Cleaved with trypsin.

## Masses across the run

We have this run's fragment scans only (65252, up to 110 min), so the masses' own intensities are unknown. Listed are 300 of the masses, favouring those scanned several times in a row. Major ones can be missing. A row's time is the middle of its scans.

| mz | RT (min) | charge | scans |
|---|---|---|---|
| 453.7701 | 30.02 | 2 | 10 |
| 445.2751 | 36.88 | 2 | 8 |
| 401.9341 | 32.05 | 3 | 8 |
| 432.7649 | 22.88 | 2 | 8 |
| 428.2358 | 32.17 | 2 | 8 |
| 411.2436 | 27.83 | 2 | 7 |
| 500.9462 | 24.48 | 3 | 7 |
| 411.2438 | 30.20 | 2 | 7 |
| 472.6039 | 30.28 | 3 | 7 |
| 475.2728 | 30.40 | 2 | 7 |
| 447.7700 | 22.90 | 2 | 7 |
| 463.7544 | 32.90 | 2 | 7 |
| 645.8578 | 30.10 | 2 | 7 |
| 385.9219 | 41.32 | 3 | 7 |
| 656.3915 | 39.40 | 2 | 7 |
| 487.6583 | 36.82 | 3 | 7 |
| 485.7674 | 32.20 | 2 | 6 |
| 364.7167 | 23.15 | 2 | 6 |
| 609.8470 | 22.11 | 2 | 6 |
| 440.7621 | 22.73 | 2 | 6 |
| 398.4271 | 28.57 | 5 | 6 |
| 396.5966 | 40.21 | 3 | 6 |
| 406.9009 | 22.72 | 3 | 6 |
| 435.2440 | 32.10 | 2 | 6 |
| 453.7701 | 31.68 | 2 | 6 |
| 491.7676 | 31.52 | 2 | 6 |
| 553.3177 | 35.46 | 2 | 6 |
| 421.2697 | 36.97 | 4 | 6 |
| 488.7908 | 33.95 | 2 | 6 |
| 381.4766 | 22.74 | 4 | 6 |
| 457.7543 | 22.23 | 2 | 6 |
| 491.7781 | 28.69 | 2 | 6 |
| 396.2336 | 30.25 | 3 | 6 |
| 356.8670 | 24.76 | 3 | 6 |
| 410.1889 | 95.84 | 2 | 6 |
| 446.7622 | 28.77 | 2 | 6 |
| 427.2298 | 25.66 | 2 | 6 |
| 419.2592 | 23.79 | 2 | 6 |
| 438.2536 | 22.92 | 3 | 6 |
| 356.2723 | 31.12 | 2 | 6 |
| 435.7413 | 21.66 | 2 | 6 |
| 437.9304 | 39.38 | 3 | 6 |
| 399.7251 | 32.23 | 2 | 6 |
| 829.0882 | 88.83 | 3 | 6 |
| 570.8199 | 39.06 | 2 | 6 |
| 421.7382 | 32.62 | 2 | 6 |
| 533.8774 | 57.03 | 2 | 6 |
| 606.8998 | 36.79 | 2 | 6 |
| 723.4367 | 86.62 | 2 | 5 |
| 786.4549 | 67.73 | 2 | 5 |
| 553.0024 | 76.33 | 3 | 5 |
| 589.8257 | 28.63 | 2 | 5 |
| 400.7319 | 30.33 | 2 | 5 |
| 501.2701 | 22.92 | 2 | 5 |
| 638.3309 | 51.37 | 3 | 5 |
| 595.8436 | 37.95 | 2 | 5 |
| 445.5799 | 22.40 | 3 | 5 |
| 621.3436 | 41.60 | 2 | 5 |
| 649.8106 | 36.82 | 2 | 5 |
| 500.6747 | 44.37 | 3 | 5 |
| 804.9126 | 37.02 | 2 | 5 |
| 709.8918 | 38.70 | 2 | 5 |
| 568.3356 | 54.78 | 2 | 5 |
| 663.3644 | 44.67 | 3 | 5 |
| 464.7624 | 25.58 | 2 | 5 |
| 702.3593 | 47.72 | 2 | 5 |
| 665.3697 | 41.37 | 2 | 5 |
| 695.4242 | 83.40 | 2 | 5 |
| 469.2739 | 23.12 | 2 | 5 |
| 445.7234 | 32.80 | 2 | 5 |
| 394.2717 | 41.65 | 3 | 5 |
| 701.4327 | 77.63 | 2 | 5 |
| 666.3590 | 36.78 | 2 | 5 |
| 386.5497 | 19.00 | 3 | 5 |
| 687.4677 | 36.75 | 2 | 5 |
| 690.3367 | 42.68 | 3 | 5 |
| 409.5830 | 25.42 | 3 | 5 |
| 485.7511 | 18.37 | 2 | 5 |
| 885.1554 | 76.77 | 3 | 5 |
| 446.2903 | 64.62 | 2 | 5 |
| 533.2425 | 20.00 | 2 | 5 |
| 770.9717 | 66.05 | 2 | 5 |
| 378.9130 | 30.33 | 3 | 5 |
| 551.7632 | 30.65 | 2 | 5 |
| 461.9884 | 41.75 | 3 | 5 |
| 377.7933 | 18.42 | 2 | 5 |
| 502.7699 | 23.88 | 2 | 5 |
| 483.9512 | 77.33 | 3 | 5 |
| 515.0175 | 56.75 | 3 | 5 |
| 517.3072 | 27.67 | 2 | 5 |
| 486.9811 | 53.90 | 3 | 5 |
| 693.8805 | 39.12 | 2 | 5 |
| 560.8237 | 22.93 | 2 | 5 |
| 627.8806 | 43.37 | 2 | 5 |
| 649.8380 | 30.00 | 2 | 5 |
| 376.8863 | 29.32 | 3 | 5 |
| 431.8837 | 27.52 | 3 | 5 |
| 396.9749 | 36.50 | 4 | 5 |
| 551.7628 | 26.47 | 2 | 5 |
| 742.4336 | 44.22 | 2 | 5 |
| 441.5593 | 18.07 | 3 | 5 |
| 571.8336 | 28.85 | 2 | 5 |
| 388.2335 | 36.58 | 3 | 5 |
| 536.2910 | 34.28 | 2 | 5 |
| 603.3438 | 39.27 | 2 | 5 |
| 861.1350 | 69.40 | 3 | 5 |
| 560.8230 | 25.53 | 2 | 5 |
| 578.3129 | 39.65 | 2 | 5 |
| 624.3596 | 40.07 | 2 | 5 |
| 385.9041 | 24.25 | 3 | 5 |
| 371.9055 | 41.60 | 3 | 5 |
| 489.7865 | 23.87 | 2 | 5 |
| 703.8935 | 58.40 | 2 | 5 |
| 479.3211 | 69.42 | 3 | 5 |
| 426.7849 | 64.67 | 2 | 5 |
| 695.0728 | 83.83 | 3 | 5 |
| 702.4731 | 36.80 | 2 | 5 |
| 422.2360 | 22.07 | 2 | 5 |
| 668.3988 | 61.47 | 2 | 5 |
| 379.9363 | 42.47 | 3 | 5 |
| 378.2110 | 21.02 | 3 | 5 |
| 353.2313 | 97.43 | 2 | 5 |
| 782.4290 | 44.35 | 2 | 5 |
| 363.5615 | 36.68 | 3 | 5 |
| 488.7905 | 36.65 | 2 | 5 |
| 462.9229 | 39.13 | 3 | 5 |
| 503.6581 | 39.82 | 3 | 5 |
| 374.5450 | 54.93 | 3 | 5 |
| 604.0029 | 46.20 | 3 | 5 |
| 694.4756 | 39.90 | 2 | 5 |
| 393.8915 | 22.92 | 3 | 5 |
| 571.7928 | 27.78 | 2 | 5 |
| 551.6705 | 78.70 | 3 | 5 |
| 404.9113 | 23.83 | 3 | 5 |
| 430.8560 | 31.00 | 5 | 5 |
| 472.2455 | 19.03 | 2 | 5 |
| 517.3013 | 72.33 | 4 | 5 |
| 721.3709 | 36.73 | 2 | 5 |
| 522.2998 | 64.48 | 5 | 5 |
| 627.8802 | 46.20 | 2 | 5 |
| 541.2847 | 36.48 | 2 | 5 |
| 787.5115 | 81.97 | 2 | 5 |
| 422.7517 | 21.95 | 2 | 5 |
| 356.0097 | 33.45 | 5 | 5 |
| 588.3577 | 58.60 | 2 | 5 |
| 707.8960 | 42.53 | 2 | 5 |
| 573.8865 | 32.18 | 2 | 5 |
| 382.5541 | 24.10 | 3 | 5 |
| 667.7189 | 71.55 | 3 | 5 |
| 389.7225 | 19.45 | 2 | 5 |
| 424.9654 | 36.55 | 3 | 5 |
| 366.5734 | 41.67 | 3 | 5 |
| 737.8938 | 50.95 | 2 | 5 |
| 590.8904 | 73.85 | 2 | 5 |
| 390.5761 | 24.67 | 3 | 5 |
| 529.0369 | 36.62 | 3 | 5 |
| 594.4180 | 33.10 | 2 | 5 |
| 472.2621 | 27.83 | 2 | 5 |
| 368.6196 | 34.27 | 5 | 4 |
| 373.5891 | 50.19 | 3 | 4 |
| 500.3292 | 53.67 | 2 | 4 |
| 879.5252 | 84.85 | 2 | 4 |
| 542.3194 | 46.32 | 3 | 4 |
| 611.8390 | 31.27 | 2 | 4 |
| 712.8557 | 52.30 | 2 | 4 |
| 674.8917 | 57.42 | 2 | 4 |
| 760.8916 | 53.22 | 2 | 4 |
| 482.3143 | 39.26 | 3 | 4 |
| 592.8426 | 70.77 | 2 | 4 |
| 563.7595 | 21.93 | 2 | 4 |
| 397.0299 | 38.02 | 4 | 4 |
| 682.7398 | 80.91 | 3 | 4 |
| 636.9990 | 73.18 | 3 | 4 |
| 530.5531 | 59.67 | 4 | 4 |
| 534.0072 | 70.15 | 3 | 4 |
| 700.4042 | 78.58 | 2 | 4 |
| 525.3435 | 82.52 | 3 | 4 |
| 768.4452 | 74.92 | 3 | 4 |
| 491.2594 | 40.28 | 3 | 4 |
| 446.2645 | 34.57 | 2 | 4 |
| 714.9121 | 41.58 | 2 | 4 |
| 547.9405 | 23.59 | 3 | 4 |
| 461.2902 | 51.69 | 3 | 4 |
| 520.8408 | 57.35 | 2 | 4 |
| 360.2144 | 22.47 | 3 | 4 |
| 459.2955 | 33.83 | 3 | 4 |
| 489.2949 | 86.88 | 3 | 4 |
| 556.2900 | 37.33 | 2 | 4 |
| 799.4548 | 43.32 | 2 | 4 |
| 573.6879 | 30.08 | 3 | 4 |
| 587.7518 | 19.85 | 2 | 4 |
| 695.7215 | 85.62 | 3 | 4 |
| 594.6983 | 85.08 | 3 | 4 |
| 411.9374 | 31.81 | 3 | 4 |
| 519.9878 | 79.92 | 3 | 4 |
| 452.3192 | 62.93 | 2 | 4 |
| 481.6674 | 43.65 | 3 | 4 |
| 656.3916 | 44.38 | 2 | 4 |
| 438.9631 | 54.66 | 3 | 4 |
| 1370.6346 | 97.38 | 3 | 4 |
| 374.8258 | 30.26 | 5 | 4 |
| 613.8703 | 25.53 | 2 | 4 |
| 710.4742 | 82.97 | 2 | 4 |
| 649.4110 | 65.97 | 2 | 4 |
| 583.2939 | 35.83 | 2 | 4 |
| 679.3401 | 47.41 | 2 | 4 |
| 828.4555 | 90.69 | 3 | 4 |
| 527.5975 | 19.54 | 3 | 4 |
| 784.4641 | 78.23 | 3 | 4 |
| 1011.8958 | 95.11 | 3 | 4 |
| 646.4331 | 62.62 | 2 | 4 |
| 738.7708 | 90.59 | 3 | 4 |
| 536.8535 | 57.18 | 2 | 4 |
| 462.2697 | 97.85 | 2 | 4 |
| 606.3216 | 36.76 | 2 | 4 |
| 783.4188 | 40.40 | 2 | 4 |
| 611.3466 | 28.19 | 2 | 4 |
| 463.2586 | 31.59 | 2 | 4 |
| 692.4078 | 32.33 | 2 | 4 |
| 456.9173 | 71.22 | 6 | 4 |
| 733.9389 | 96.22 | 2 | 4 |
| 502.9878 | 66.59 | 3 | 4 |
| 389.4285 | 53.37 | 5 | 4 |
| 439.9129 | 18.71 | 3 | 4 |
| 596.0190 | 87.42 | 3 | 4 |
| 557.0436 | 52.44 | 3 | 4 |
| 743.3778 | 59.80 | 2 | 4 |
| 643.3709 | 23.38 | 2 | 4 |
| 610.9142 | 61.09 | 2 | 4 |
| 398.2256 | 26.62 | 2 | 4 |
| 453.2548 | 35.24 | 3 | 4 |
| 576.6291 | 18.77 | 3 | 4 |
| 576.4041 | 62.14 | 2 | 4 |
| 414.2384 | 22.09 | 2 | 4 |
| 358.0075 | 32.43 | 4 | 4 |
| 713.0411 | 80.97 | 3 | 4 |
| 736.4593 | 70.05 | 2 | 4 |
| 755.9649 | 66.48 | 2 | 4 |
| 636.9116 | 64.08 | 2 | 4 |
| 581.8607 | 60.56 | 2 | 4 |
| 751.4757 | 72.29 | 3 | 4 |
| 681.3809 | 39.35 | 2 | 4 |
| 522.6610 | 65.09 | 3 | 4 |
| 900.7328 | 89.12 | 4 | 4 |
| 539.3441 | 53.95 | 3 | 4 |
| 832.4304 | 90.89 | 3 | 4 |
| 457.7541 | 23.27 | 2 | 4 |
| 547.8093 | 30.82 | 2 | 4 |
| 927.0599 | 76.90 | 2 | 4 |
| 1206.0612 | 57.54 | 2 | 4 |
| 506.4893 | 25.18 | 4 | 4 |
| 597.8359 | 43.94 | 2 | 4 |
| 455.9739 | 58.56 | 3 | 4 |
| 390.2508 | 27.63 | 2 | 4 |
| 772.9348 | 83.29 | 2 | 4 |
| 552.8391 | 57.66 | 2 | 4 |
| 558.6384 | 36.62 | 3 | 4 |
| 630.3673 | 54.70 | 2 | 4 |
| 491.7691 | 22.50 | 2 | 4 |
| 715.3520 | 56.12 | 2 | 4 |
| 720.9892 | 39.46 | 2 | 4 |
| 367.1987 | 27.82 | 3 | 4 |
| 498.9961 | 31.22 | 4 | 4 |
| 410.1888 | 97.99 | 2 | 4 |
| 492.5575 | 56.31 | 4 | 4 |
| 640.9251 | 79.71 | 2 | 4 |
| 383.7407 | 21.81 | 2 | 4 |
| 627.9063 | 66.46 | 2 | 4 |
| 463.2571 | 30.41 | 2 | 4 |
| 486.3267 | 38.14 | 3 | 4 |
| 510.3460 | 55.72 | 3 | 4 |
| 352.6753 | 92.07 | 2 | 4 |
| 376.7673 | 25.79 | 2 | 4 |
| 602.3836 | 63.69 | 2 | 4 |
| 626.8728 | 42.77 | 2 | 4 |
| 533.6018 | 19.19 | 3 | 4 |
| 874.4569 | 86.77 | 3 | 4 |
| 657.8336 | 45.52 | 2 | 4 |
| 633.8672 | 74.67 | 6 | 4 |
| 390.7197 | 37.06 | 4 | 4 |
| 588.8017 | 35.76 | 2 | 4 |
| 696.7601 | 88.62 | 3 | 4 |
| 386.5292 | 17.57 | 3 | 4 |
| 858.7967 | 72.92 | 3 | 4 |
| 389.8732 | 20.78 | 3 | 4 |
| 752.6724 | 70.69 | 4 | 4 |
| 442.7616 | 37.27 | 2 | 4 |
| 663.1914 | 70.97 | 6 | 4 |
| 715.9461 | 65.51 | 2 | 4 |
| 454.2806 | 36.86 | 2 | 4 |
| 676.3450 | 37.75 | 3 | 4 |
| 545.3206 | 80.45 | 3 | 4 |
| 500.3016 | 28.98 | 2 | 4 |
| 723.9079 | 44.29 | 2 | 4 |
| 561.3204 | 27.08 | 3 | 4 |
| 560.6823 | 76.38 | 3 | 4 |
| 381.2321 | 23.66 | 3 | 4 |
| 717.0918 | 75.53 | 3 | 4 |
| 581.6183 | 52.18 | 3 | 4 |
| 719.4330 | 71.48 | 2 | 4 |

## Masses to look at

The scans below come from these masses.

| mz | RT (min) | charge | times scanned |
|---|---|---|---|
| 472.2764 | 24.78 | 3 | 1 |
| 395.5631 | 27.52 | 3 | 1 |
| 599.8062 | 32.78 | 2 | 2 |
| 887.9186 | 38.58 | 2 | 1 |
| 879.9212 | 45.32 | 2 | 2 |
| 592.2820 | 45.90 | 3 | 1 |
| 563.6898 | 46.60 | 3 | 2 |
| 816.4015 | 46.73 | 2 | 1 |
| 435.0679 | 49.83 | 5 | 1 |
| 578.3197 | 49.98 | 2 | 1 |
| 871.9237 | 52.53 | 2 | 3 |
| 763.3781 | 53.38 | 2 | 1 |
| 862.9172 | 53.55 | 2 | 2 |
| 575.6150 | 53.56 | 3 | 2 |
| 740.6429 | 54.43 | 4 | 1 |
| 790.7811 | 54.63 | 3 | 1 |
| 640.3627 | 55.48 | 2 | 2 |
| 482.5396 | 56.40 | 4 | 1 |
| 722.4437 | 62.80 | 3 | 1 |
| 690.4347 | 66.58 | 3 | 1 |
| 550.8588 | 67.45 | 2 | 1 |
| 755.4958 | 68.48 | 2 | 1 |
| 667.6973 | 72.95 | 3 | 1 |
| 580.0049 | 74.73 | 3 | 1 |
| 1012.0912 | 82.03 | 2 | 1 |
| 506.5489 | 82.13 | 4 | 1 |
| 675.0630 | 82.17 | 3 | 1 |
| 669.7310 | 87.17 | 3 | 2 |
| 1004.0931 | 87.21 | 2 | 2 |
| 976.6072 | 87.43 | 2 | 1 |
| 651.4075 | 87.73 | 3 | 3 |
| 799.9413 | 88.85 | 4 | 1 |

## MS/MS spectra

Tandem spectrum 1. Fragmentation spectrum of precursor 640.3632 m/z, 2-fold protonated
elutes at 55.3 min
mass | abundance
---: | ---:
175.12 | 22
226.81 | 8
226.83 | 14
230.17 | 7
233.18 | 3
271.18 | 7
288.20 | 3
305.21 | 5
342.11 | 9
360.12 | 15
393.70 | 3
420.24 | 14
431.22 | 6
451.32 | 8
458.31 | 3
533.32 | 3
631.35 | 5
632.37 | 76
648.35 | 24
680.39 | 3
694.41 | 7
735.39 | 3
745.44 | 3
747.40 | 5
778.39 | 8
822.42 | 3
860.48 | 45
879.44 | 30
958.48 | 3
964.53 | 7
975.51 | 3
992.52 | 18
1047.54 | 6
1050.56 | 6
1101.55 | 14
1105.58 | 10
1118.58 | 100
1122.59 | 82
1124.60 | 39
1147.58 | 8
Best match: [TMTpro]-DLDSSGIIR
Certainty: confident, 99%
Peak labels: 175.12 y1; 288.20 y2; 458.31 y4; 632.37 y6; 747.40 y7; 860.48 y8; 420.24 b1; 533.32 b2; 648.35 b3; 735.39 b4; 822.42 b5; 879.44 b6; 992.52 b7; 271.18 y2-NH3; 964.53 a7; 631.35 parent-H2O^2; 305.21 intact tag

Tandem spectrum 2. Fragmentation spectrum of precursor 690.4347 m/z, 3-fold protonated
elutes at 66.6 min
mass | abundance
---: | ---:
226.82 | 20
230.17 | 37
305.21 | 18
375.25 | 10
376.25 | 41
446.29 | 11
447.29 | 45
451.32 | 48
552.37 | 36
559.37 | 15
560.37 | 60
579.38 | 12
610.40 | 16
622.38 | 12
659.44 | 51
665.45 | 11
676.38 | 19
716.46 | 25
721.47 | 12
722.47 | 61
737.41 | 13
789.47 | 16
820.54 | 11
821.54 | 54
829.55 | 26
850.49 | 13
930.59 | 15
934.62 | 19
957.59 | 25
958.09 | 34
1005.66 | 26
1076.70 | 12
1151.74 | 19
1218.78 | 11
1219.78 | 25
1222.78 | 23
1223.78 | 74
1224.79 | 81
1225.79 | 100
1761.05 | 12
Best match: [TMTpro]-AK[TMTpro]LQAVLDNGK[TMTpro]
Certainty: confident, 99%
Peak labels: 451.32 y1; 622.38 y3; 737.41 y4; 850.49 y5; 376.25 b1; 610.40 b6^2; 305.21 intact tag

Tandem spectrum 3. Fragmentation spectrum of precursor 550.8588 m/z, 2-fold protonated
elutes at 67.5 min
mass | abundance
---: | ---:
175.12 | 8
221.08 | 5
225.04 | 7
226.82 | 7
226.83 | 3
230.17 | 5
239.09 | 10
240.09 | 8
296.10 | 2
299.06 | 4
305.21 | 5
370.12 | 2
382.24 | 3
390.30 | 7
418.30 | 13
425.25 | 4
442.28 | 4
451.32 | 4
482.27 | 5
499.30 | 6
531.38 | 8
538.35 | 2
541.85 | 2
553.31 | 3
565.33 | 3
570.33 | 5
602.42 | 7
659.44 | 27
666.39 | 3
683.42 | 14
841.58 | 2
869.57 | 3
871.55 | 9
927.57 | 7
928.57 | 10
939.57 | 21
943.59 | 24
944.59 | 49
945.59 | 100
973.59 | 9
Best match: [TMTpro]-ILAGPLGR
Certainty: confident, 99%
Peak labels: 175.12 y1; 442.28 y4; 499.30 y5; 570.33 y6; 683.42 y7; 418.30 b1; 531.38 b2; 602.42 b3; 659.44 b4; 869.57 b6; 425.25 y4-NH3; 482.27 y5-NH3; 553.31 y6-NH3; 666.39 y7-NH3; 390.30 a1; 841.58 a6; 541.85 parent-H2O^2; 305.21 intact tag

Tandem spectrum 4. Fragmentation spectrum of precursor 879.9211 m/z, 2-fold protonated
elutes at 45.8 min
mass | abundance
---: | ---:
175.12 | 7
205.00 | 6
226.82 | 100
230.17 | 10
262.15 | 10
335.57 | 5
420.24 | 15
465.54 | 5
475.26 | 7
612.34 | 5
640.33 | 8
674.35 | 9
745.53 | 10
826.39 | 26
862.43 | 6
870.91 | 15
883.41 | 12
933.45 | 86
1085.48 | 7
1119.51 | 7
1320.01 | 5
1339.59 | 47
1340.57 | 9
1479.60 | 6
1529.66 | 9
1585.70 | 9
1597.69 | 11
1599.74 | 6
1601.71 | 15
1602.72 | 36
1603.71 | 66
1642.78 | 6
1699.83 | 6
Best match: [TMTpro]-DGYADGW[Oxidation]AQAGTAR
Certainty: fairly confident, 90%
Peak labels: 175.12 y1; 475.26 y5; 674.35 y7; 933.45 y9; 1119.51 y11; 1339.59 y13; 420.24 b1; 640.33 b3; 826.39 b5; 883.41 b6; 1085.48 b7; 870.91 parent-H2O^2

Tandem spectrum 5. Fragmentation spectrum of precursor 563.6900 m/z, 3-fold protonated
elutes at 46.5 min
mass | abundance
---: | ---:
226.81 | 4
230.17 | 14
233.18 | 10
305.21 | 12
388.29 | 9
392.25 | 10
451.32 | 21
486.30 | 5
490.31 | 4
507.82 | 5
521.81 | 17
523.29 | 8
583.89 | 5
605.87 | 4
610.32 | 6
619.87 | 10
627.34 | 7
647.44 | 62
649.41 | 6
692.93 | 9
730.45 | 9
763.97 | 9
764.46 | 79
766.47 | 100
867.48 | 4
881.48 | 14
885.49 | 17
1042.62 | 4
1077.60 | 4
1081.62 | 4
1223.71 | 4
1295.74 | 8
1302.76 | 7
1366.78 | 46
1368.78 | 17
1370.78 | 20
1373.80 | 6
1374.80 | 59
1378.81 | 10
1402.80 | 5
Best match: [TMTpro]-SMSK[TMTpro]PVK[TMTpro]
Certainty: fairly confident, 95%
Peak labels: 451.32 y1; 647.44 y3; 583.89 y5^2; 649.41 y6^2; 392.25 b1; 523.29 b2; 610.32 b3; 1042.62 b4; 521.81 b4^2; 619.87 b6^2; 305.21 intact tag

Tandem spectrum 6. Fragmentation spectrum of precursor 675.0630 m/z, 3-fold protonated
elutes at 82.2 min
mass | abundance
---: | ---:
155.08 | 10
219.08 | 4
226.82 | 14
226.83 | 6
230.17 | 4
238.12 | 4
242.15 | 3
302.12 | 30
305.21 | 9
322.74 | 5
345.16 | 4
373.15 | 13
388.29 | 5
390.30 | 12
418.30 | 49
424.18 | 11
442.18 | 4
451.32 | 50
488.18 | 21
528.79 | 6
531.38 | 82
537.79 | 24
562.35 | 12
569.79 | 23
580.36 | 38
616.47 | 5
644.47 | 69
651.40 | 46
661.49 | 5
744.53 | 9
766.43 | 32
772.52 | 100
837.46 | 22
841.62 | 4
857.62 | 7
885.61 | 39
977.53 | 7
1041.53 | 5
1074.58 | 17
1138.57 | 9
Best match: [TMTpro]-ILIQLPGM[Oxidation]ADAEK[TMTpro]
Certainty: confident, 99%
Peak labels: 451.32 y1; 580.36 y2; 651.40 y3; 766.43 y4; 837.46 y5; 1041.53 y7; 1138.57 y8; 569.79 y8^2; 418.30 b1; 531.38 b2; 644.47 b3; 772.52 b4; 885.61 b5; 562.35 y2-H2O; 1074.58 y8-CH4SO; 537.79 y8-CH4SO^2; 390.30 a1; 616.47 a3; 744.53 a4; 857.62 a5; 155.08 int PG; 219.08 int M[Oxidation]A; 242.15 int IQ; 302.12 int PGM[Oxidation]; 373.15 int PGM[Oxidation]A; 488.18 int PGM[Oxidation]AD; 305.21 intact tag

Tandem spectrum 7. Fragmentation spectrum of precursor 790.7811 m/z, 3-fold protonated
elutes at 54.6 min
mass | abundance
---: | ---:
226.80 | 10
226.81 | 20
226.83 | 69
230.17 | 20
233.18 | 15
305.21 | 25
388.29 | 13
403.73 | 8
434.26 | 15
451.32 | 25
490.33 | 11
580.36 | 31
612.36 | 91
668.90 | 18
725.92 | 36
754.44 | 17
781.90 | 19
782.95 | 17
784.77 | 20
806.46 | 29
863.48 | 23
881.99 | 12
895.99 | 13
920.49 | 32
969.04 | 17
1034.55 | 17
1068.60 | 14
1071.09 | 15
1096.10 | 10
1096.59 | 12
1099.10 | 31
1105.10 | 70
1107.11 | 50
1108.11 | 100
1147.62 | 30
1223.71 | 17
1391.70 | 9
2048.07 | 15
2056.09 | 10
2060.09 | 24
Best match: [TMTpro]-ELK[TMTpro]EDINGGPEEK[TMTpro]
Certainty: confident, 99%
Peak labels: 451.32 y1; 580.36 y2; 806.46 y4; 403.73 y4^2; 863.48 y5; 920.49 y6; 1034.55 y7; 1147.62 y8; 1391.70 y10; 969.04 y12^2; 434.26 b1; 490.33 b3^2; 1223.71 b5; 612.36 b5^2; 668.90 b6^2; 725.92 b7^2; 754.44 b8^2; 782.95 b9^2; 895.99 b11^2; 784.77 parent-H2O^3; 305.21 intact tag

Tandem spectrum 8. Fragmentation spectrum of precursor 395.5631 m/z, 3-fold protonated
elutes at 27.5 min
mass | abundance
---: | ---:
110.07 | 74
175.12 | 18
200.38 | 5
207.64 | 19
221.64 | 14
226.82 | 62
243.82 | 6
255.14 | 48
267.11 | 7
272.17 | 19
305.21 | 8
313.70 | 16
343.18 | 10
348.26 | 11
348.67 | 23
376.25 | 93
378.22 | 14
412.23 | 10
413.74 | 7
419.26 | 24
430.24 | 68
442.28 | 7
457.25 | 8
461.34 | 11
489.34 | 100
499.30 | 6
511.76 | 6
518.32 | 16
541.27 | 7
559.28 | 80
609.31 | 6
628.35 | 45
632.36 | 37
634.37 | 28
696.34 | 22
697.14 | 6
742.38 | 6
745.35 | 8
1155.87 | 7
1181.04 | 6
Best match: [TMTpro]-AIHEASPR
Certainty: confident, 99%
Peak labels: 175.12 y1; 272.17 y2; 430.24 y4; 559.28 y5; 696.34 y6; 348.67 y6^2; 376.25 b1; 489.34 b2; 313.70 b3^2; 378.22 b4^2; 413.74 b5^2; 457.25 b6^2; 255.14 y2-NH3; 412.23 y4-H2O; 541.27 y5-H2O; 348.26 a1; 461.34 a2; 267.11 int HE; 110.07 Imm-H; 305.21 intact tag

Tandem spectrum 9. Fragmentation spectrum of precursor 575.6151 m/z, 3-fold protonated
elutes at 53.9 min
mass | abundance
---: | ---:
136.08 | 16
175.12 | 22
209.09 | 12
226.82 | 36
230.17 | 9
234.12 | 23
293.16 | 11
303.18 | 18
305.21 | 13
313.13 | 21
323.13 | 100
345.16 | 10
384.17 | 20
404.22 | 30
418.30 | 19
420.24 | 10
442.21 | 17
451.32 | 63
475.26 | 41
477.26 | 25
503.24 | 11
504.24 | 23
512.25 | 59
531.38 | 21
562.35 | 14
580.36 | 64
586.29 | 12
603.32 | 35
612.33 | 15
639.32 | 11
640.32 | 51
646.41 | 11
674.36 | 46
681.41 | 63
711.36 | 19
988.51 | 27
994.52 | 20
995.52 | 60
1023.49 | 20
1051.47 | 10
Against scan 4, the neutral mass is about 34.00 Da lighter. The peaks in common include scan 4's b1, b3, y1, y5 and y7. Moved by the same mass: that scan's b7 to 1051.47.
Best match: [TMTpro]-DGYAD[Dehydrated]GWAQAGTAR
Certainty: leaning, 80%
Peak labels: 175.12 y1; 404.22 y4; 475.26 y5; 603.32 y6; 674.36 y7; 420.24 b1; 477.26 b2; 640.32 b3; 711.36 b4; 1051.47 b7; 586.29 y6-NH3; 293.16 y6-H2O^2; 612.33 a3; 1023.49 a7; 136.08 Imm-Y; 305.21 intact tag

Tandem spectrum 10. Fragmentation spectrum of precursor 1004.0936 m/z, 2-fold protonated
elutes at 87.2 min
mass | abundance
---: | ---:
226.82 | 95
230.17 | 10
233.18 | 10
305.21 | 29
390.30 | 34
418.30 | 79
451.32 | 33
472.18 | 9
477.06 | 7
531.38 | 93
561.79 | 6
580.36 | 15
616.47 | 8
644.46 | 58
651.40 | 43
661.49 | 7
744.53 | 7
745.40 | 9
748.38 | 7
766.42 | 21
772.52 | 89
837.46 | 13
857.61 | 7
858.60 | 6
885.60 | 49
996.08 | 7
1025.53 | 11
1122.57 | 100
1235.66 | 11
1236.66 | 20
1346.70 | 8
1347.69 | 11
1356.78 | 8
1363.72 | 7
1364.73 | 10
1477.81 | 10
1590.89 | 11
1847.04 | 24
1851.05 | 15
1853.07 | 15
Relative to scan 6, the neutral mass is about 15.99 Da lighter. Shared peaks include that scan's b3, b4, b5, y1, y2, y3, y4 and y5. Moved by the same mass, divided by the ion's charge: scan 6's y7 to 1025.53, y8 to 1122.57, y8^2 to 561.79.
Best match: [TMTpro]-ILIQLPGMADAEK[TMTpro]
Certainty: confident, 99%
Peak labels: 451.32 y1; 580.36 y2; 651.40 y3; 766.42 y4; 837.46 y5; 1025.53 y7; 1122.57 y8; 561.79 y8^2; 1235.66 y9; 1363.72 y10; 418.30 b1; 531.38 b2; 644.46 b3; 772.52 b4; 885.60 b5; 1356.78 b10; 390.30 a1; 616.47 a3; 744.53 a4; 857.61 a5; 472.18 int PGMAD; 305.21 intact tag; 1364.73 y10 iso1

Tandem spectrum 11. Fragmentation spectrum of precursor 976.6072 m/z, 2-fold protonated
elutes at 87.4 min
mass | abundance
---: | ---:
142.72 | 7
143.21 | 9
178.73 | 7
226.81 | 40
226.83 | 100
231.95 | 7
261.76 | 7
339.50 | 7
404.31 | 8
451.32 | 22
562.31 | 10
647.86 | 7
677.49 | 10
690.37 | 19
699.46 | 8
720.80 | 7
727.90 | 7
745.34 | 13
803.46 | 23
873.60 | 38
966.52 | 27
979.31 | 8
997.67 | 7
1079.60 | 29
Best match: [TMTpro]-GAEQIYIPVLIK[TMTpro]
Certainty: confident, 99%
Peak labels: 451.32 y1; 677.49 y3; 873.60 y5; 562.31 b3; 690.37 b4; 803.46 b5; 966.52 b6; 1079.60 b7

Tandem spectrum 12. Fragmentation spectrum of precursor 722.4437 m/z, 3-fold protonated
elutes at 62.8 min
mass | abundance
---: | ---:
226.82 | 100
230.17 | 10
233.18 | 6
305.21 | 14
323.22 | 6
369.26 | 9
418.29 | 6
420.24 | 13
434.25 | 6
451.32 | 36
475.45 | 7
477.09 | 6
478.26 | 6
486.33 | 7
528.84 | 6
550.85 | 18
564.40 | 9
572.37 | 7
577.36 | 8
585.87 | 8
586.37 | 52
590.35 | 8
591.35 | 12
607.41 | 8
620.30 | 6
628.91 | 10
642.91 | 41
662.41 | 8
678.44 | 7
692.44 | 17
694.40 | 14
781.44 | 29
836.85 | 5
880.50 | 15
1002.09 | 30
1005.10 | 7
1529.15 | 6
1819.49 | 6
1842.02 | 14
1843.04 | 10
Best match: [TMTpro]-K[TMTpro]VYTAIVSGGEK[TMTpro] selected as M+1
Certainty: confident, 99%
Peak labels: 451.32 y1; 694.40 y4; 781.44 y5; 880.50 y6; 369.26 b1^2; 550.85 b4^2; 586.37 b5^2; 642.91 b6^2; 692.44 b7^2; 577.36 b5-H2O^2; 305.21 intact tag

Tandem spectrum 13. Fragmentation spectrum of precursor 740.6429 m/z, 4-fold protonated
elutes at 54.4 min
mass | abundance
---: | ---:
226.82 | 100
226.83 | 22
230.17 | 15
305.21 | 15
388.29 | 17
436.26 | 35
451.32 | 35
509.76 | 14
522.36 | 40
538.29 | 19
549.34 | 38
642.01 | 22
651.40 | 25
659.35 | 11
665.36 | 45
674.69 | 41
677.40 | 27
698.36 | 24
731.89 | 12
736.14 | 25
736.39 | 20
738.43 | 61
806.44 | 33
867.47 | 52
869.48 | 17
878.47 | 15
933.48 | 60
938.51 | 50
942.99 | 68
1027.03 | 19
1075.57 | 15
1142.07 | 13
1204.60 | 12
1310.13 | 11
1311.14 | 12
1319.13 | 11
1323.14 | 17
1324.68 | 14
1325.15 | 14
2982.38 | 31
Best match: [TMTpro]-MIQETEADTK[TMTpro]EHAESEAK[TMTpro]
Certainty: confident, 99%
Peak labels: 451.32 y1; 522.36 y2; 651.40 y3; 738.43 y4; 867.47 y5; 938.51 y6; 1075.57 y7; 538.29 y7^2; 1204.60 y8; 869.48 y10^2; 642.01 y12^3; 1027.03 y13^2; 1142.07 y15^2; 436.26 b1; 549.34 b2; 677.40 b3; 806.44 b4; 878.47 b10^2; 942.99 b11^2; 674.69 b12^3; 698.36 b13^3; 736.14 parent-H2O^4; 736.39 parent-NH3^4; 305.21 intact tag

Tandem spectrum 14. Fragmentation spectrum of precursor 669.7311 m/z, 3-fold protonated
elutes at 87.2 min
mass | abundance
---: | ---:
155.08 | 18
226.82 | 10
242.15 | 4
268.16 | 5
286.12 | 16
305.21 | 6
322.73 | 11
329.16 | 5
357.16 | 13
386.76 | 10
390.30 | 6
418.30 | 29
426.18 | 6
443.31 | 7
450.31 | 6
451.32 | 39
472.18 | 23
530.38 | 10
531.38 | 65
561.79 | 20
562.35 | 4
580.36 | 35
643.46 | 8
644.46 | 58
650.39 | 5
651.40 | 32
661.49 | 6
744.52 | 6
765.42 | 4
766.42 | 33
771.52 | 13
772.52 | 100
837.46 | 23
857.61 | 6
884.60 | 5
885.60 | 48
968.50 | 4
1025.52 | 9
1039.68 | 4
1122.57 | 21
The same neutral mass as scan 10, at another charge and at about the same time. Shared peaks include scan 10's y1, y2, y3, y4, y5, y7, y8 and y8^2.
Best match: [TMTpro]-ILIQLPGMADAEK[TMTpro]
Certainty: confident, 99%
Peak labels: 451.32 y1; 580.36 y2; 651.40 y3; 766.42 y4; 837.46 y5; 968.50 y6; 1025.52 y7; 1122.57 y8; 561.79 y8^2; 418.30 b1; 531.38 b2; 644.46 b3; 772.52 b4; 885.60 b5; 1039.68 b7; 562.35 y2-H2O; 390.30 a1; 744.52 a4; 857.61 a5; 155.08 int PG; 242.15 int IQ; 268.16 int LPG; 286.12 int PGM; 357.16 int PGMA; 472.18 int PGMAD; 305.21 intact tag

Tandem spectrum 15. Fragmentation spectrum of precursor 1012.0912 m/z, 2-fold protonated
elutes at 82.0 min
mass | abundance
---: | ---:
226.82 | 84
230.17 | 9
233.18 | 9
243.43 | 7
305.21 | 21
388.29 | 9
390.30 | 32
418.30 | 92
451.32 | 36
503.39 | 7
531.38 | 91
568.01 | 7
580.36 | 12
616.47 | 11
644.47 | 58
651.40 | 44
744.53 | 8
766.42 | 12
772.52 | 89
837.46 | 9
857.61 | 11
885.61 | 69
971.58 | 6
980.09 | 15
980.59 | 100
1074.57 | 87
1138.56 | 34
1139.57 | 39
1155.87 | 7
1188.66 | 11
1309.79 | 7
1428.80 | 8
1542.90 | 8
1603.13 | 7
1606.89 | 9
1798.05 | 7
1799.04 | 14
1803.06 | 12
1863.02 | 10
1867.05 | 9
The same neutral mass as scan 6, at another charge and at about the same time. The peaks in common include scan 6's b4, b5, y1, y2, y3, y4, y5 and y8.
Best match: [TMTpro]-ILIQLPGM[Oxidation]ADAEK[TMTpro]
Certainty: confident, 99%
Peak labels: 451.32 y1; 580.36 y2; 651.40 y3; 766.42 y4; 837.46 y5; 1138.56 y8; 418.30 b1; 531.38 b2; 644.47 b3; 772.52 b4; 885.61 b5; 1074.57 y8-CH4SO; 1428.80 y11-CH4SO; 390.30 a1; 503.39 a2; 616.47 a3; 744.53 a4; 857.61 a5; 980.09 parent-CH4SO^2; 305.21 intact tag; 1139.57 y8 iso1

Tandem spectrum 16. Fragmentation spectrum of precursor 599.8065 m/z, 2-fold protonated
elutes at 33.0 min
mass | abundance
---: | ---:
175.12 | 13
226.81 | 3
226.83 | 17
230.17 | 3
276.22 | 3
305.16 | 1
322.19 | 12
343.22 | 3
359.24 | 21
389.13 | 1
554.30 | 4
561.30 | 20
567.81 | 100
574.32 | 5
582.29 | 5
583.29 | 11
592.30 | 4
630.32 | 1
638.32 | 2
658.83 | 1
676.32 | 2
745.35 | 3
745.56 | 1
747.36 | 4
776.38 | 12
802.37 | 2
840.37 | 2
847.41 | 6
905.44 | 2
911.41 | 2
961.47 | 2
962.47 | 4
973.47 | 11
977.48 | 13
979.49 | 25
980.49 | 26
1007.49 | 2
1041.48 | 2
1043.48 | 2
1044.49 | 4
Best match: [TMTpro]-M[Oxidation]ADSDALR
Certainty: confident, 99%
Peak labels: 175.12 y1; 359.24 y3; 561.30 y5; 676.32 y6; 747.36 y7; 638.32 b3; 840.37 b5; 911.41 b6; 574.32 b3-CH4SO; 776.38 b5-CH4SO; 847.41 b6-CH4SO; 567.81 parent-CH4SO^2

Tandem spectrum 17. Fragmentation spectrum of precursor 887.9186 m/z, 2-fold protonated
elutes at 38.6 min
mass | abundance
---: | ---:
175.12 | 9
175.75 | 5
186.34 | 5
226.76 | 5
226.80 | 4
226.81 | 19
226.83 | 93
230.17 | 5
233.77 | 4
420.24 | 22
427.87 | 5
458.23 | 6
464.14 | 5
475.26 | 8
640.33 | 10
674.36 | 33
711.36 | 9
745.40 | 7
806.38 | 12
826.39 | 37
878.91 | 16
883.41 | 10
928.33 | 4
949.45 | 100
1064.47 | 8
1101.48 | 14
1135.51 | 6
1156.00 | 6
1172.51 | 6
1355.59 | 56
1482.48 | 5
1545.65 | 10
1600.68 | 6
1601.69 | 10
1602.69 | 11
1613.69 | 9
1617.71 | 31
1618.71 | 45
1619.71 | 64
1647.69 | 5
Relative to scan 4, the neutral mass is about 15.99 Da heavier. The peaks in common include that scan's b1, b3, b5, b6, y1, y5 and y7. Shifted by that mass: scan 4's b7 to 1101.48, y9 to 949.45, y11 to 1135.51, y13 to 1355.59.
Best match: [TMTpro]-DGYADGW[Dioxidation]AQAGTAR
Certainty: fairly confident, 90%
Peak labels: 175.12 y1; 475.26 y5; 674.36 y7; 949.45 y9; 1064.47 y10; 1135.51 y11; 1355.59 y13; 420.24 b1; 640.33 b3; 711.36 b4; 826.39 b5; 883.41 b6; 1101.48 b7; 1172.51 b8; 458.23 y5-NH3; 878.91 parent-H2O^2

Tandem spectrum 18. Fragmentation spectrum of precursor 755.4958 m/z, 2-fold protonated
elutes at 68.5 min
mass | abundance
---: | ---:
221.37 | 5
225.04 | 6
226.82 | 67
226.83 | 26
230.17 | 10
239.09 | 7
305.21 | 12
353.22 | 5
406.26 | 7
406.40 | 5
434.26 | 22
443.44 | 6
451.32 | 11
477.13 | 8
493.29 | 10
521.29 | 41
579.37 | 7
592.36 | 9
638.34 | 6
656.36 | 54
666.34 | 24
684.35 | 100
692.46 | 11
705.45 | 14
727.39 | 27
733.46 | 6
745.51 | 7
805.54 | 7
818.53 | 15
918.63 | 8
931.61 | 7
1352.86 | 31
Best match: [TMTpro]-STVILIQK[TMTpro]
Certainty: confident, 98%
Peak labels: 451.32 y1; 579.37 y2; 692.46 y3; 805.54 y4; 918.63 y5; 493.29 b2; 592.36 b3; 705.45 b4; 818.53 b5; 931.61 b6; 305.21 intact tag

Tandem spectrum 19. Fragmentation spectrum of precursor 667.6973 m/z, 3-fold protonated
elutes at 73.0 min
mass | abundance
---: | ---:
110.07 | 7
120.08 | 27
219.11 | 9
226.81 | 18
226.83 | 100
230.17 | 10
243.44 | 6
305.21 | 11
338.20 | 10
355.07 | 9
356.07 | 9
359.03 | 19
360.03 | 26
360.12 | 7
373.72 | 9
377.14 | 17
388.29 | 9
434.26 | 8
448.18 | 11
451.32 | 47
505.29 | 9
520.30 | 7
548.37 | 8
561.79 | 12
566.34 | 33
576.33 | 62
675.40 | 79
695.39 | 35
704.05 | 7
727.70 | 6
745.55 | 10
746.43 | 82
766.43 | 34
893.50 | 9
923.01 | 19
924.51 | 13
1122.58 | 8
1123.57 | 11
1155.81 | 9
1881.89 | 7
Best match: [TMTpro]-EAAVAFNDLAEDK[TMTpro]
Certainty: confident, 99%
Peak labels: 451.32 y1; 566.34 y2; 695.39 y3; 766.43 y4; 434.26 b1; 505.29 b2; 576.33 b3; 675.40 b4; 746.43 b5; 893.50 b6; 219.11 int AF; 377.14 int FND; 448.18 int AFND; 120.08 Imm-F; 305.21 intact tag

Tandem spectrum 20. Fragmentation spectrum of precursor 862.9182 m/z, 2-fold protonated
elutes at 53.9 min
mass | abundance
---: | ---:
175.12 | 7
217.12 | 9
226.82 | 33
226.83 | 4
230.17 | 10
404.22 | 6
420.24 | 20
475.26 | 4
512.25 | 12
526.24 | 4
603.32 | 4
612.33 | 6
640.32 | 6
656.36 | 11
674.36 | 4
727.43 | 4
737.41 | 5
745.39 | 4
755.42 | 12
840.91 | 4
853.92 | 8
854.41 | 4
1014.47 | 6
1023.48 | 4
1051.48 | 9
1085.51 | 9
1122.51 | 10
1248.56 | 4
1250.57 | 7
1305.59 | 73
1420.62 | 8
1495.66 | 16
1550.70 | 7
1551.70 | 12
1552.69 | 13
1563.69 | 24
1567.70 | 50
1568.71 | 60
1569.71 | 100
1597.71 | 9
Against scan 4, the neutral mass is about 34.01 Da lighter. Shared peaks include that scan's b1, b3, y1, y5 and y7. Shifted by that mass: scan 4's b7 to 1051.48, y11 to 1085.51, y13 to 1305.59.
Best match: [TMTpro]-DGYAD[Dehydrated]GWAQAGTAR
Certainty: fairly confident, 85%
Peak labels: 175.12 y1; 404.22 y4; 475.26 y5; 603.32 y6; 674.36 y7; 1014.47 y10; 1085.51 y11; 1248.56 y12; 1305.59 y13; 420.24 b1; 640.32 b3; 1051.48 b7; 1122.51 b8; 1250.57 b9; 612.33 a3; 1023.48 a7; 853.92 parent-H2O^2; 854.41 parent-NH3^2

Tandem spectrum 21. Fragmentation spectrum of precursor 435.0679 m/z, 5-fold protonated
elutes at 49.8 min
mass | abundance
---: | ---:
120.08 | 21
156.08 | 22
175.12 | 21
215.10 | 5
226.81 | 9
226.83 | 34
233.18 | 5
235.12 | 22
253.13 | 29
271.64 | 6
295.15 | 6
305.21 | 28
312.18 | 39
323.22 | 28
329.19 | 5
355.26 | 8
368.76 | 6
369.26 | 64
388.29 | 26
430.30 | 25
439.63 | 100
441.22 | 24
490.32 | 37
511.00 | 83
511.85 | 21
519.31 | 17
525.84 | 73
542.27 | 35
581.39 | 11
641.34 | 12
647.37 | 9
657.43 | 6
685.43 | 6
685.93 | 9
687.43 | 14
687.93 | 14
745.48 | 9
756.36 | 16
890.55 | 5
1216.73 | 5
Best match: [TMTpro]-K[TMTpro]FK[TMTpro]VDVTEHR
Certainty: confident, 99%
Peak labels: 175.12 y1; 312.18 y2; 441.22 y3; 542.27 y4; 271.64 y4^2; 641.34 y5; 756.36 y6; 369.26 b1^2; 439.63 b3^3; 511.00 b5^3; 295.15 y2-NH3; 215.10 int VD; 120.08 Imm-F; 305.21 intact tag

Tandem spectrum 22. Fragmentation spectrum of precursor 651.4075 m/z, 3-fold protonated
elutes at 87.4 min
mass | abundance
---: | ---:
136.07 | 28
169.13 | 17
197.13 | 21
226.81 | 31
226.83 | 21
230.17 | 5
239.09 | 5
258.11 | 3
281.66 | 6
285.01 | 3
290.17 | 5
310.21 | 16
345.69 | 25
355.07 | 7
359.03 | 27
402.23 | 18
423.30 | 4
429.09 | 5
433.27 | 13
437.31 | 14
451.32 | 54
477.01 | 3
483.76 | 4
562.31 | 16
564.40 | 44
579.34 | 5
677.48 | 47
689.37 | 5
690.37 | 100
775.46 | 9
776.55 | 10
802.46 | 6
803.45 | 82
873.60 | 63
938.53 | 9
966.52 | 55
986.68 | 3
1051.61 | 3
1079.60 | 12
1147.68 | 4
The same neutral mass as scan 11, in a different charge state and at about the same time. Recurring here: that scan's b3, b4, b5, b6, b7, y1, y3 and y5.
Best match: [TMTpro]-GAEQIYIPVLIK[TMTpro]
Certainty: confident, 99%
Peak labels: 451.32 y1; 564.40 y2; 677.48 y3; 776.55 y4; 873.60 y5; 437.31 y5^2; 433.27 b2; 562.31 b3; 690.37 b4; 803.45 b5; 966.52 b6; 1079.60 b7; 775.46 a5; 938.53 a6; 1051.61 a7; 169.13 int PV-CO; 197.13 int PV; 258.11 int EQ; 310.21 int IPV; 423.30 int IPVL; 136.07 Imm-Y

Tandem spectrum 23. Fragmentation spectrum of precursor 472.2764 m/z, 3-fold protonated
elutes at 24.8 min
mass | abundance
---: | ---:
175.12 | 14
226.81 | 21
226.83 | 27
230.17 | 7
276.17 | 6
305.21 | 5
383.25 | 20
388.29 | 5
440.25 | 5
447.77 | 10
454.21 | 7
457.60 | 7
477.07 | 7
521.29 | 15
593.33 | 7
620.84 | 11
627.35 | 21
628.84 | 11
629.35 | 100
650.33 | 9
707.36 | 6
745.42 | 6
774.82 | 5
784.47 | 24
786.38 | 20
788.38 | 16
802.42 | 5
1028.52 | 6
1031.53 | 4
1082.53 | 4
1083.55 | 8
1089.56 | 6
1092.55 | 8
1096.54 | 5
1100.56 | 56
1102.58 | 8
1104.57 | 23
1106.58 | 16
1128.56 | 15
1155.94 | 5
Best match: [TMTpro]-DTEGK[TMTpro]TR
Certainty: leaning, 80%
Peak labels: 175.12 y1; 276.17 y2; 383.25 y4^2; 447.77 y5^2; 521.29 b2; 650.33 b3; 707.36 b4; 305.21 intact tag

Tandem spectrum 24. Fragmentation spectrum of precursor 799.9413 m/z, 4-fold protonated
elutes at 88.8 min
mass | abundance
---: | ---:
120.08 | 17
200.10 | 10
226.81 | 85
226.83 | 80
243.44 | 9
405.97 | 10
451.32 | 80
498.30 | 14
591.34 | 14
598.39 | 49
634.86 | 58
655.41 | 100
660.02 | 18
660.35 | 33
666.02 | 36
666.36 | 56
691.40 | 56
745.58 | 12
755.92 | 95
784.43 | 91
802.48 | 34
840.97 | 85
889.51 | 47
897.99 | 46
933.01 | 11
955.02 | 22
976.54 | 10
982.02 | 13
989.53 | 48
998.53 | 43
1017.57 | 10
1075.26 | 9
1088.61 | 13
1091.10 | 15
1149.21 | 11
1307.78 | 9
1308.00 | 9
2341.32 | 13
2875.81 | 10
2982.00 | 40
Best match: [TMTpro]-K[TMTpro]EEWSLEGLNNSLAQSFGFK[TMTpro]
Certainty: confident, 99%
Peak labels: 451.32 y1; 598.39 y2; 655.41 y3; 802.48 y4; 889.51 y5; 1017.57 y6; 1088.61 y7; 498.30 b3^2; 591.34 b4^2; 634.86 b5^2; 691.40 b6^2; 755.92 b7^2; 784.43 b8^2; 840.97 b9^2; 897.99 b10^2; 955.02 b11^2; 998.53 b12^2; 989.53 b12-H2O^2; 200.10 int AQ; 120.08 Imm-F

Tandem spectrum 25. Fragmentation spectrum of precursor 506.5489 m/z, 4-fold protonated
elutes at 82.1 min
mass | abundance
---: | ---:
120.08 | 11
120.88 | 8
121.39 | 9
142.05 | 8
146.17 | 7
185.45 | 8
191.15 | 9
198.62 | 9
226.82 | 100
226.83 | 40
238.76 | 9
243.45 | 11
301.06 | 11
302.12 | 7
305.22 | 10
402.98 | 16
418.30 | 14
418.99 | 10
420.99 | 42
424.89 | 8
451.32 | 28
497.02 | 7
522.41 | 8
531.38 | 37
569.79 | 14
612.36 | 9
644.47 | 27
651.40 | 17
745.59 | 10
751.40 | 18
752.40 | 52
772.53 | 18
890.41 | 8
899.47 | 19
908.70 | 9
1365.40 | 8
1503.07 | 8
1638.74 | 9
Same neutral mass as scan 6, in a different charge state and at about the same time. Shared peaks include that scan's b1, b2, b3, b4, y1, y3 and y8^2.
Best match: [TMTpro]-ILIQLPGM[Oxidation]ADAEK[TMTpro]
Certainty: confident, 99%
Peak labels: 451.32 y1; 651.40 y3; 569.79 y8^2; 418.30 b1; 531.38 b2; 644.47 b3; 772.53 b4; 302.12 int PGM[Oxidation]; 305.22 intact tag

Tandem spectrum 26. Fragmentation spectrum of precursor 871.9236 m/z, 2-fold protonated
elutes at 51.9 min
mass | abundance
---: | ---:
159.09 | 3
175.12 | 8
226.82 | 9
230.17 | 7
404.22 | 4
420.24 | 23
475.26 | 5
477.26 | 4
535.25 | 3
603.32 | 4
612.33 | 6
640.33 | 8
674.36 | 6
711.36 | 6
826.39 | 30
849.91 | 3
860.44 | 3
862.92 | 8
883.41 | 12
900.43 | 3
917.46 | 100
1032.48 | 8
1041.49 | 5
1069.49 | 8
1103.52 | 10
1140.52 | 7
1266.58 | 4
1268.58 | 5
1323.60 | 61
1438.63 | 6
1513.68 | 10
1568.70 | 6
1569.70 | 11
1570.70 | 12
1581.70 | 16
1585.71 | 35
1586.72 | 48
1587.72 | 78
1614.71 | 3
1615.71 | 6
Against scan 4, this peptide measures about 16.00 Da lighter. The peaks in common include scan 4's b1, b3, b5, b6, y1, y5 and y7. Moved by the same mass: that scan's b7 to 1069.49, y9 to 917.46, y11 to 1103.52, y13 to 1323.60.
Best match: [TMTpro]-DGYADGWAQAGTAR
Certainty: confident, 99%
Peak labels: 175.12 y1; 404.22 y4; 475.26 y5; 603.32 y6; 674.36 y7; 860.44 y8; 917.46 y9; 1032.48 y10; 1103.52 y11; 1266.58 y12; 1323.60 y13; 420.24 b1; 477.26 b2; 640.33 b3; 711.36 b4; 826.39 b5; 883.41 b6; 1069.49 b7; 1140.52 b8; 1268.58 b9; 900.43 y9-NH3; 612.33 a3; 1041.49 a7; 862.92 parent-H2O^2; 159.09 Imm-W

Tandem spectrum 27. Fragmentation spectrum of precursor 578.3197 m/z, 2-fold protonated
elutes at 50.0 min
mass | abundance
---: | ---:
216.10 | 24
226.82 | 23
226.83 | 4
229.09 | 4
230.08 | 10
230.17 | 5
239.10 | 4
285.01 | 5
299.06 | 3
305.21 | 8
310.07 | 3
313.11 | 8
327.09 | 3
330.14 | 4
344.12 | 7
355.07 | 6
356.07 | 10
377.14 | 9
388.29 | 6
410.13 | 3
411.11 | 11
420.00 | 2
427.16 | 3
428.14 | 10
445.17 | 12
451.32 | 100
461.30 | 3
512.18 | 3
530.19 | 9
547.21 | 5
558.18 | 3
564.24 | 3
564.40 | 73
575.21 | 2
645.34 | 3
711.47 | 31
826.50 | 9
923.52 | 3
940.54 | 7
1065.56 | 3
Best match: TNNDFLK[TMTpro]
Certainty: confident, 99%
Peak labels: 451.32 y1; 564.40 y2; 711.47 y3; 826.50 y4; 940.54 y5; 216.10 b2; 330.14 b3; 445.17 b4; 923.52 y5-NH3; 313.11 b3-NH3; 427.16 b4-H2O; 428.14 b4-NH3; 575.21 b5-NH3; 229.09 int NN; 230.08 int ND; 344.12 int NND; 377.14 int NDF; 305.21 intact tag

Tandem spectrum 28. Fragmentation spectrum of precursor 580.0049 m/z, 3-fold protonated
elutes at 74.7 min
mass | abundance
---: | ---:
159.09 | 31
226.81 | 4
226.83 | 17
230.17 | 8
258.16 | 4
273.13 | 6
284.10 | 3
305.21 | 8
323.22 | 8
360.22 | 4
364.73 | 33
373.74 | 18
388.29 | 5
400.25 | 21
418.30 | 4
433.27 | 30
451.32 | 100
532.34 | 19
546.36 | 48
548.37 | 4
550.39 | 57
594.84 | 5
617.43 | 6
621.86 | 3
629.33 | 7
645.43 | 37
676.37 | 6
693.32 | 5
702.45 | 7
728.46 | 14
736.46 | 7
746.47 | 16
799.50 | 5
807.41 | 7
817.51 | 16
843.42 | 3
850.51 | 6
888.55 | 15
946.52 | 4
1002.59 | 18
Best match: [TMTpro]-QGWMVLNGPK[TMTpro]
Certainty: fairly confident, 95%
Peak labels: 451.32 y1; 548.37 y2; 360.22 y4^2; 433.27 b1; 676.37 b3; 807.41 b4; 159.09 Imm-W; 305.21 intact tag
Likely also present: [TMTpro]-LNIGEDVEEM[Oxidation]LR [z=3] - 532.34 b2; 645.43 b3; 693.32 y5; 702.45 b4; 946.52 b6

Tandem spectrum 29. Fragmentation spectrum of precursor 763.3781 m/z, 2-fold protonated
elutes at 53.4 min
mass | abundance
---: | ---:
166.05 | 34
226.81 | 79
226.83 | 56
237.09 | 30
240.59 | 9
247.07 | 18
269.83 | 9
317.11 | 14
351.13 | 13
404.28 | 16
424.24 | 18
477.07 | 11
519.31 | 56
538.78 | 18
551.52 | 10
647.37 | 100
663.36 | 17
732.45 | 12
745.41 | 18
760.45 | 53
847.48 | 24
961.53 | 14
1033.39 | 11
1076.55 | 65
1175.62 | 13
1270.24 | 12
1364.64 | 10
Best match: [TMTpro]-VDQLSNDVNAM[Oxidation]
Certainty: confident, 99%
Peak labels: 166.05 y1; 237.09 y2; 351.13 y3; 404.28 b1; 519.31 b2; 647.37 b3; 760.45 b4; 847.48 b5; 961.53 b6; 1076.55 b7; 1175.62 b8; 732.45 a4; 317.11 int SND

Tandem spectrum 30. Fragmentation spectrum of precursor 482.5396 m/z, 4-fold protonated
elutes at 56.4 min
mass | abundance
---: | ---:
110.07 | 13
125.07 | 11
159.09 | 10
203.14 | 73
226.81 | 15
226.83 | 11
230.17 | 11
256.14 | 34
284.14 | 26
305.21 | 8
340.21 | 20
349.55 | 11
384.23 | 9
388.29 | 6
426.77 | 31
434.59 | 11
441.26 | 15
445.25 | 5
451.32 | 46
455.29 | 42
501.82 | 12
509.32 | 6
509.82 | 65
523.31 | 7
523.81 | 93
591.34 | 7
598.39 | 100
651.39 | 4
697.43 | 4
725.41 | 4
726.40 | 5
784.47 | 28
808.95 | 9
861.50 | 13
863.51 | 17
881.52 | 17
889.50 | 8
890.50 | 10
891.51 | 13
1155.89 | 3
Best match: [TMTpro]-K[TMTpro]DGHPWFK[TMTpro]
Certainty: confident, 99%
Peak labels: 451.32 y1; 598.39 y2; 784.47 y3; 881.52 y4; 441.26 y4^2; 426.77 b2^2; 455.29 b3^2; 523.81 b4^2; 349.55 b4^3; 384.23 y3-NH3^2; 863.51 y4-H2O; 256.14 int PW-CO; 284.14 int PW; 110.07 Imm-H; 159.09 Imm-W; 305.21 intact tag

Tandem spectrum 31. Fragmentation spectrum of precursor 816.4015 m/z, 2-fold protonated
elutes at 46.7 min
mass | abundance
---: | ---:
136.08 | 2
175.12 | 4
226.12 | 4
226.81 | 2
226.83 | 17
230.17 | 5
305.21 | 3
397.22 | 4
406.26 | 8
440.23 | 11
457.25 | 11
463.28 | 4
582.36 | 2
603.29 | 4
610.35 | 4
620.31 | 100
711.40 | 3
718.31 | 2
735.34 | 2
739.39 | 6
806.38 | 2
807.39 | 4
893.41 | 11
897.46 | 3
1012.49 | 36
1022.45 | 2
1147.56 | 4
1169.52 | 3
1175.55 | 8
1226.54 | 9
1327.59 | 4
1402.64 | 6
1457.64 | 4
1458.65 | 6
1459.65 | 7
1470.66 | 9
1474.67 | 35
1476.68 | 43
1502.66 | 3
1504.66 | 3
Best match: [TMTpro]-TGFESADYPQGR
Certainty: fairly confident, 95%
Peak labels: 175.12 y1; 457.25 y4; 620.31 y5; 735.34 y6; 806.38 y7; 893.41 y8; 1022.45 y9; 1169.52 y10; 1226.54 y11; 406.26 b1; 463.28 b2; 610.35 b3; 739.39 b4; 897.46 b6; 1012.49 b7; 1175.55 b8; 440.23 y4-NH3; 603.29 y5-NH3; 718.31 y6-NH3; 582.36 a3; 711.40 a4; 1147.56 a8; 807.39 parent-H2O^2; 226.12 int PQ; 136.08 Imm-Y; 305.21 intact tag

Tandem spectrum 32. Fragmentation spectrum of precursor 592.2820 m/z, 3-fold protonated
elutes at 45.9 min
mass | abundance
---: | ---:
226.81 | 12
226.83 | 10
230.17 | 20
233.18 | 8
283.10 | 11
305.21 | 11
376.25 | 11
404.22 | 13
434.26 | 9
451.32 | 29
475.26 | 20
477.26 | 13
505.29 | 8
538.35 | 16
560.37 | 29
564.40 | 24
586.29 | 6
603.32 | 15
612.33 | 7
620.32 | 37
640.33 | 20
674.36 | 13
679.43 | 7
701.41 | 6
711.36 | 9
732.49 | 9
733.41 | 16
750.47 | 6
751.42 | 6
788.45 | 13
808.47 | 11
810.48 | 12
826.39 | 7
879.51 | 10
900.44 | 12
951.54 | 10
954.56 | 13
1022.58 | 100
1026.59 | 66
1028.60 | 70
Same neutral mass as scan 17, at another charge, but 7 min later. The peaks in common include scan 17's b3, b4, b5, y5 and y7.
Best match: [TMTpro]-DGYADGW[Dioxidation]AQAGTAR
Certainty: fairly confident, 85%
Peak labels: 404.22 y4; 475.26 y5; 603.32 y6; 674.36 y7; 477.26 b2; 640.33 b3; 711.36 b4; 826.39 b5; 586.29 y6-NH3; 612.33 a3; 305.21 intact tag

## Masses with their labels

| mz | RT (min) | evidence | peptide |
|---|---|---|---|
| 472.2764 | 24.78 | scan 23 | [TMTpro]-DTEGK[TMTpro]TR (uncertain) |
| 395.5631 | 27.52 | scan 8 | [TMTpro]-AIHEASPR |
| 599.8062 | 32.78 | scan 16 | [TMTpro]-M[Oxidation]ADSDALR |
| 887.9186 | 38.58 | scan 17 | [TMTpro]-DGYADGW[Dioxidation]AQAGTAR |
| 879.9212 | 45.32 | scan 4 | [TMTpro]-DGYADGW[Oxidation]AQAGTAR |
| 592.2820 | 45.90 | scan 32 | [TMTpro]-DGYADGW[Dioxidation]AQAGTAR |
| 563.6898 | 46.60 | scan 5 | [TMTpro]-SMSK[TMTpro]PVK[TMTpro] |
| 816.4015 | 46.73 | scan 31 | [TMTpro]-TGFESADYPQGR |
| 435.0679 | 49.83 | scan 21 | [TMTpro]-K[TMTpro]FK[TMTpro]VDVTEHR |
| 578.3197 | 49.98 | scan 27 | TNNDFLK[TMTpro] |
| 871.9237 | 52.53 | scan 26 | [TMTpro]-DGYADGWAQAGTAR |
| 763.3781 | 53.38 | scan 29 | [TMTpro]-VDQLSNDVNAM[Oxidation] |
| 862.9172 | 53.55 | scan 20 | [TMTpro]-DGYAD[Dehydrated]GWAQAGTAR |
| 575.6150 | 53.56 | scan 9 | [TMTpro]-DGYAD[Dehydrated]GWAQAGTAR (uncertain) |
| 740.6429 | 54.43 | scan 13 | [TMTpro]-MIQETEADTK[TMTpro]EHAESEAK[TMTpro] |
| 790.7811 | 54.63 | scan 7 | [TMTpro]-ELK[TMTpro]EDINGGPEEK[TMTpro] |
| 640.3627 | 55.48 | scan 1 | [TMTpro]-DLDSSGIIR |
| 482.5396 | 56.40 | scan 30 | [TMTpro]-K[TMTpro]DGHPWFK[TMTpro] |
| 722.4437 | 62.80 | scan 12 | [TMTpro]-K[TMTpro]VYTAIVSGGEK[TMTpro] selected as M+1 |
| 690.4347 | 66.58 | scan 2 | [TMTpro]-AK[TMTpro]LQAVLDNGK[TMTpro] |
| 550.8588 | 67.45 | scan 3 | [TMTpro]-ILAGPLGR |
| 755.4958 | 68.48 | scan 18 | [TMTpro]-STVILIQK[TMTpro] |
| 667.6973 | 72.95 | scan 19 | [TMTpro]-EAAVAFNDLAEDK[TMTpro] |
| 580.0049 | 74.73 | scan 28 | [TMTpro]-QGWMVLNGPK[TMTpro] |
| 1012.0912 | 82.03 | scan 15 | [TMTpro]-ILIQLPGM[Oxidation]ADAEK[TMTpro] |
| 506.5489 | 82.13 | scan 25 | [TMTpro]-ILIQLPGM[Oxidation]ADAEK[TMTpro] |
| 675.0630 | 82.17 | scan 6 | [TMTpro]-ILIQLPGM[Oxidation]ADAEK[TMTpro] |
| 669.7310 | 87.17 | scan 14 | [TMTpro]-ILIQLPGMADAEK[TMTpro] |
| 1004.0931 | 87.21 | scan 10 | [TMTpro]-ILIQLPGMADAEK[TMTpro] |
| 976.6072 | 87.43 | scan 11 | [TMTpro]-GAEQIYIPVLIK[TMTpro] |
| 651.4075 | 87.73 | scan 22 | [TMTpro]-GAEQIYIPVLIK[TMTpro] |
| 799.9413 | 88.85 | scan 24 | [TMTpro]-K[TMTpro]EEWSLEGLNNSLAQSFGFK[TMTpro] |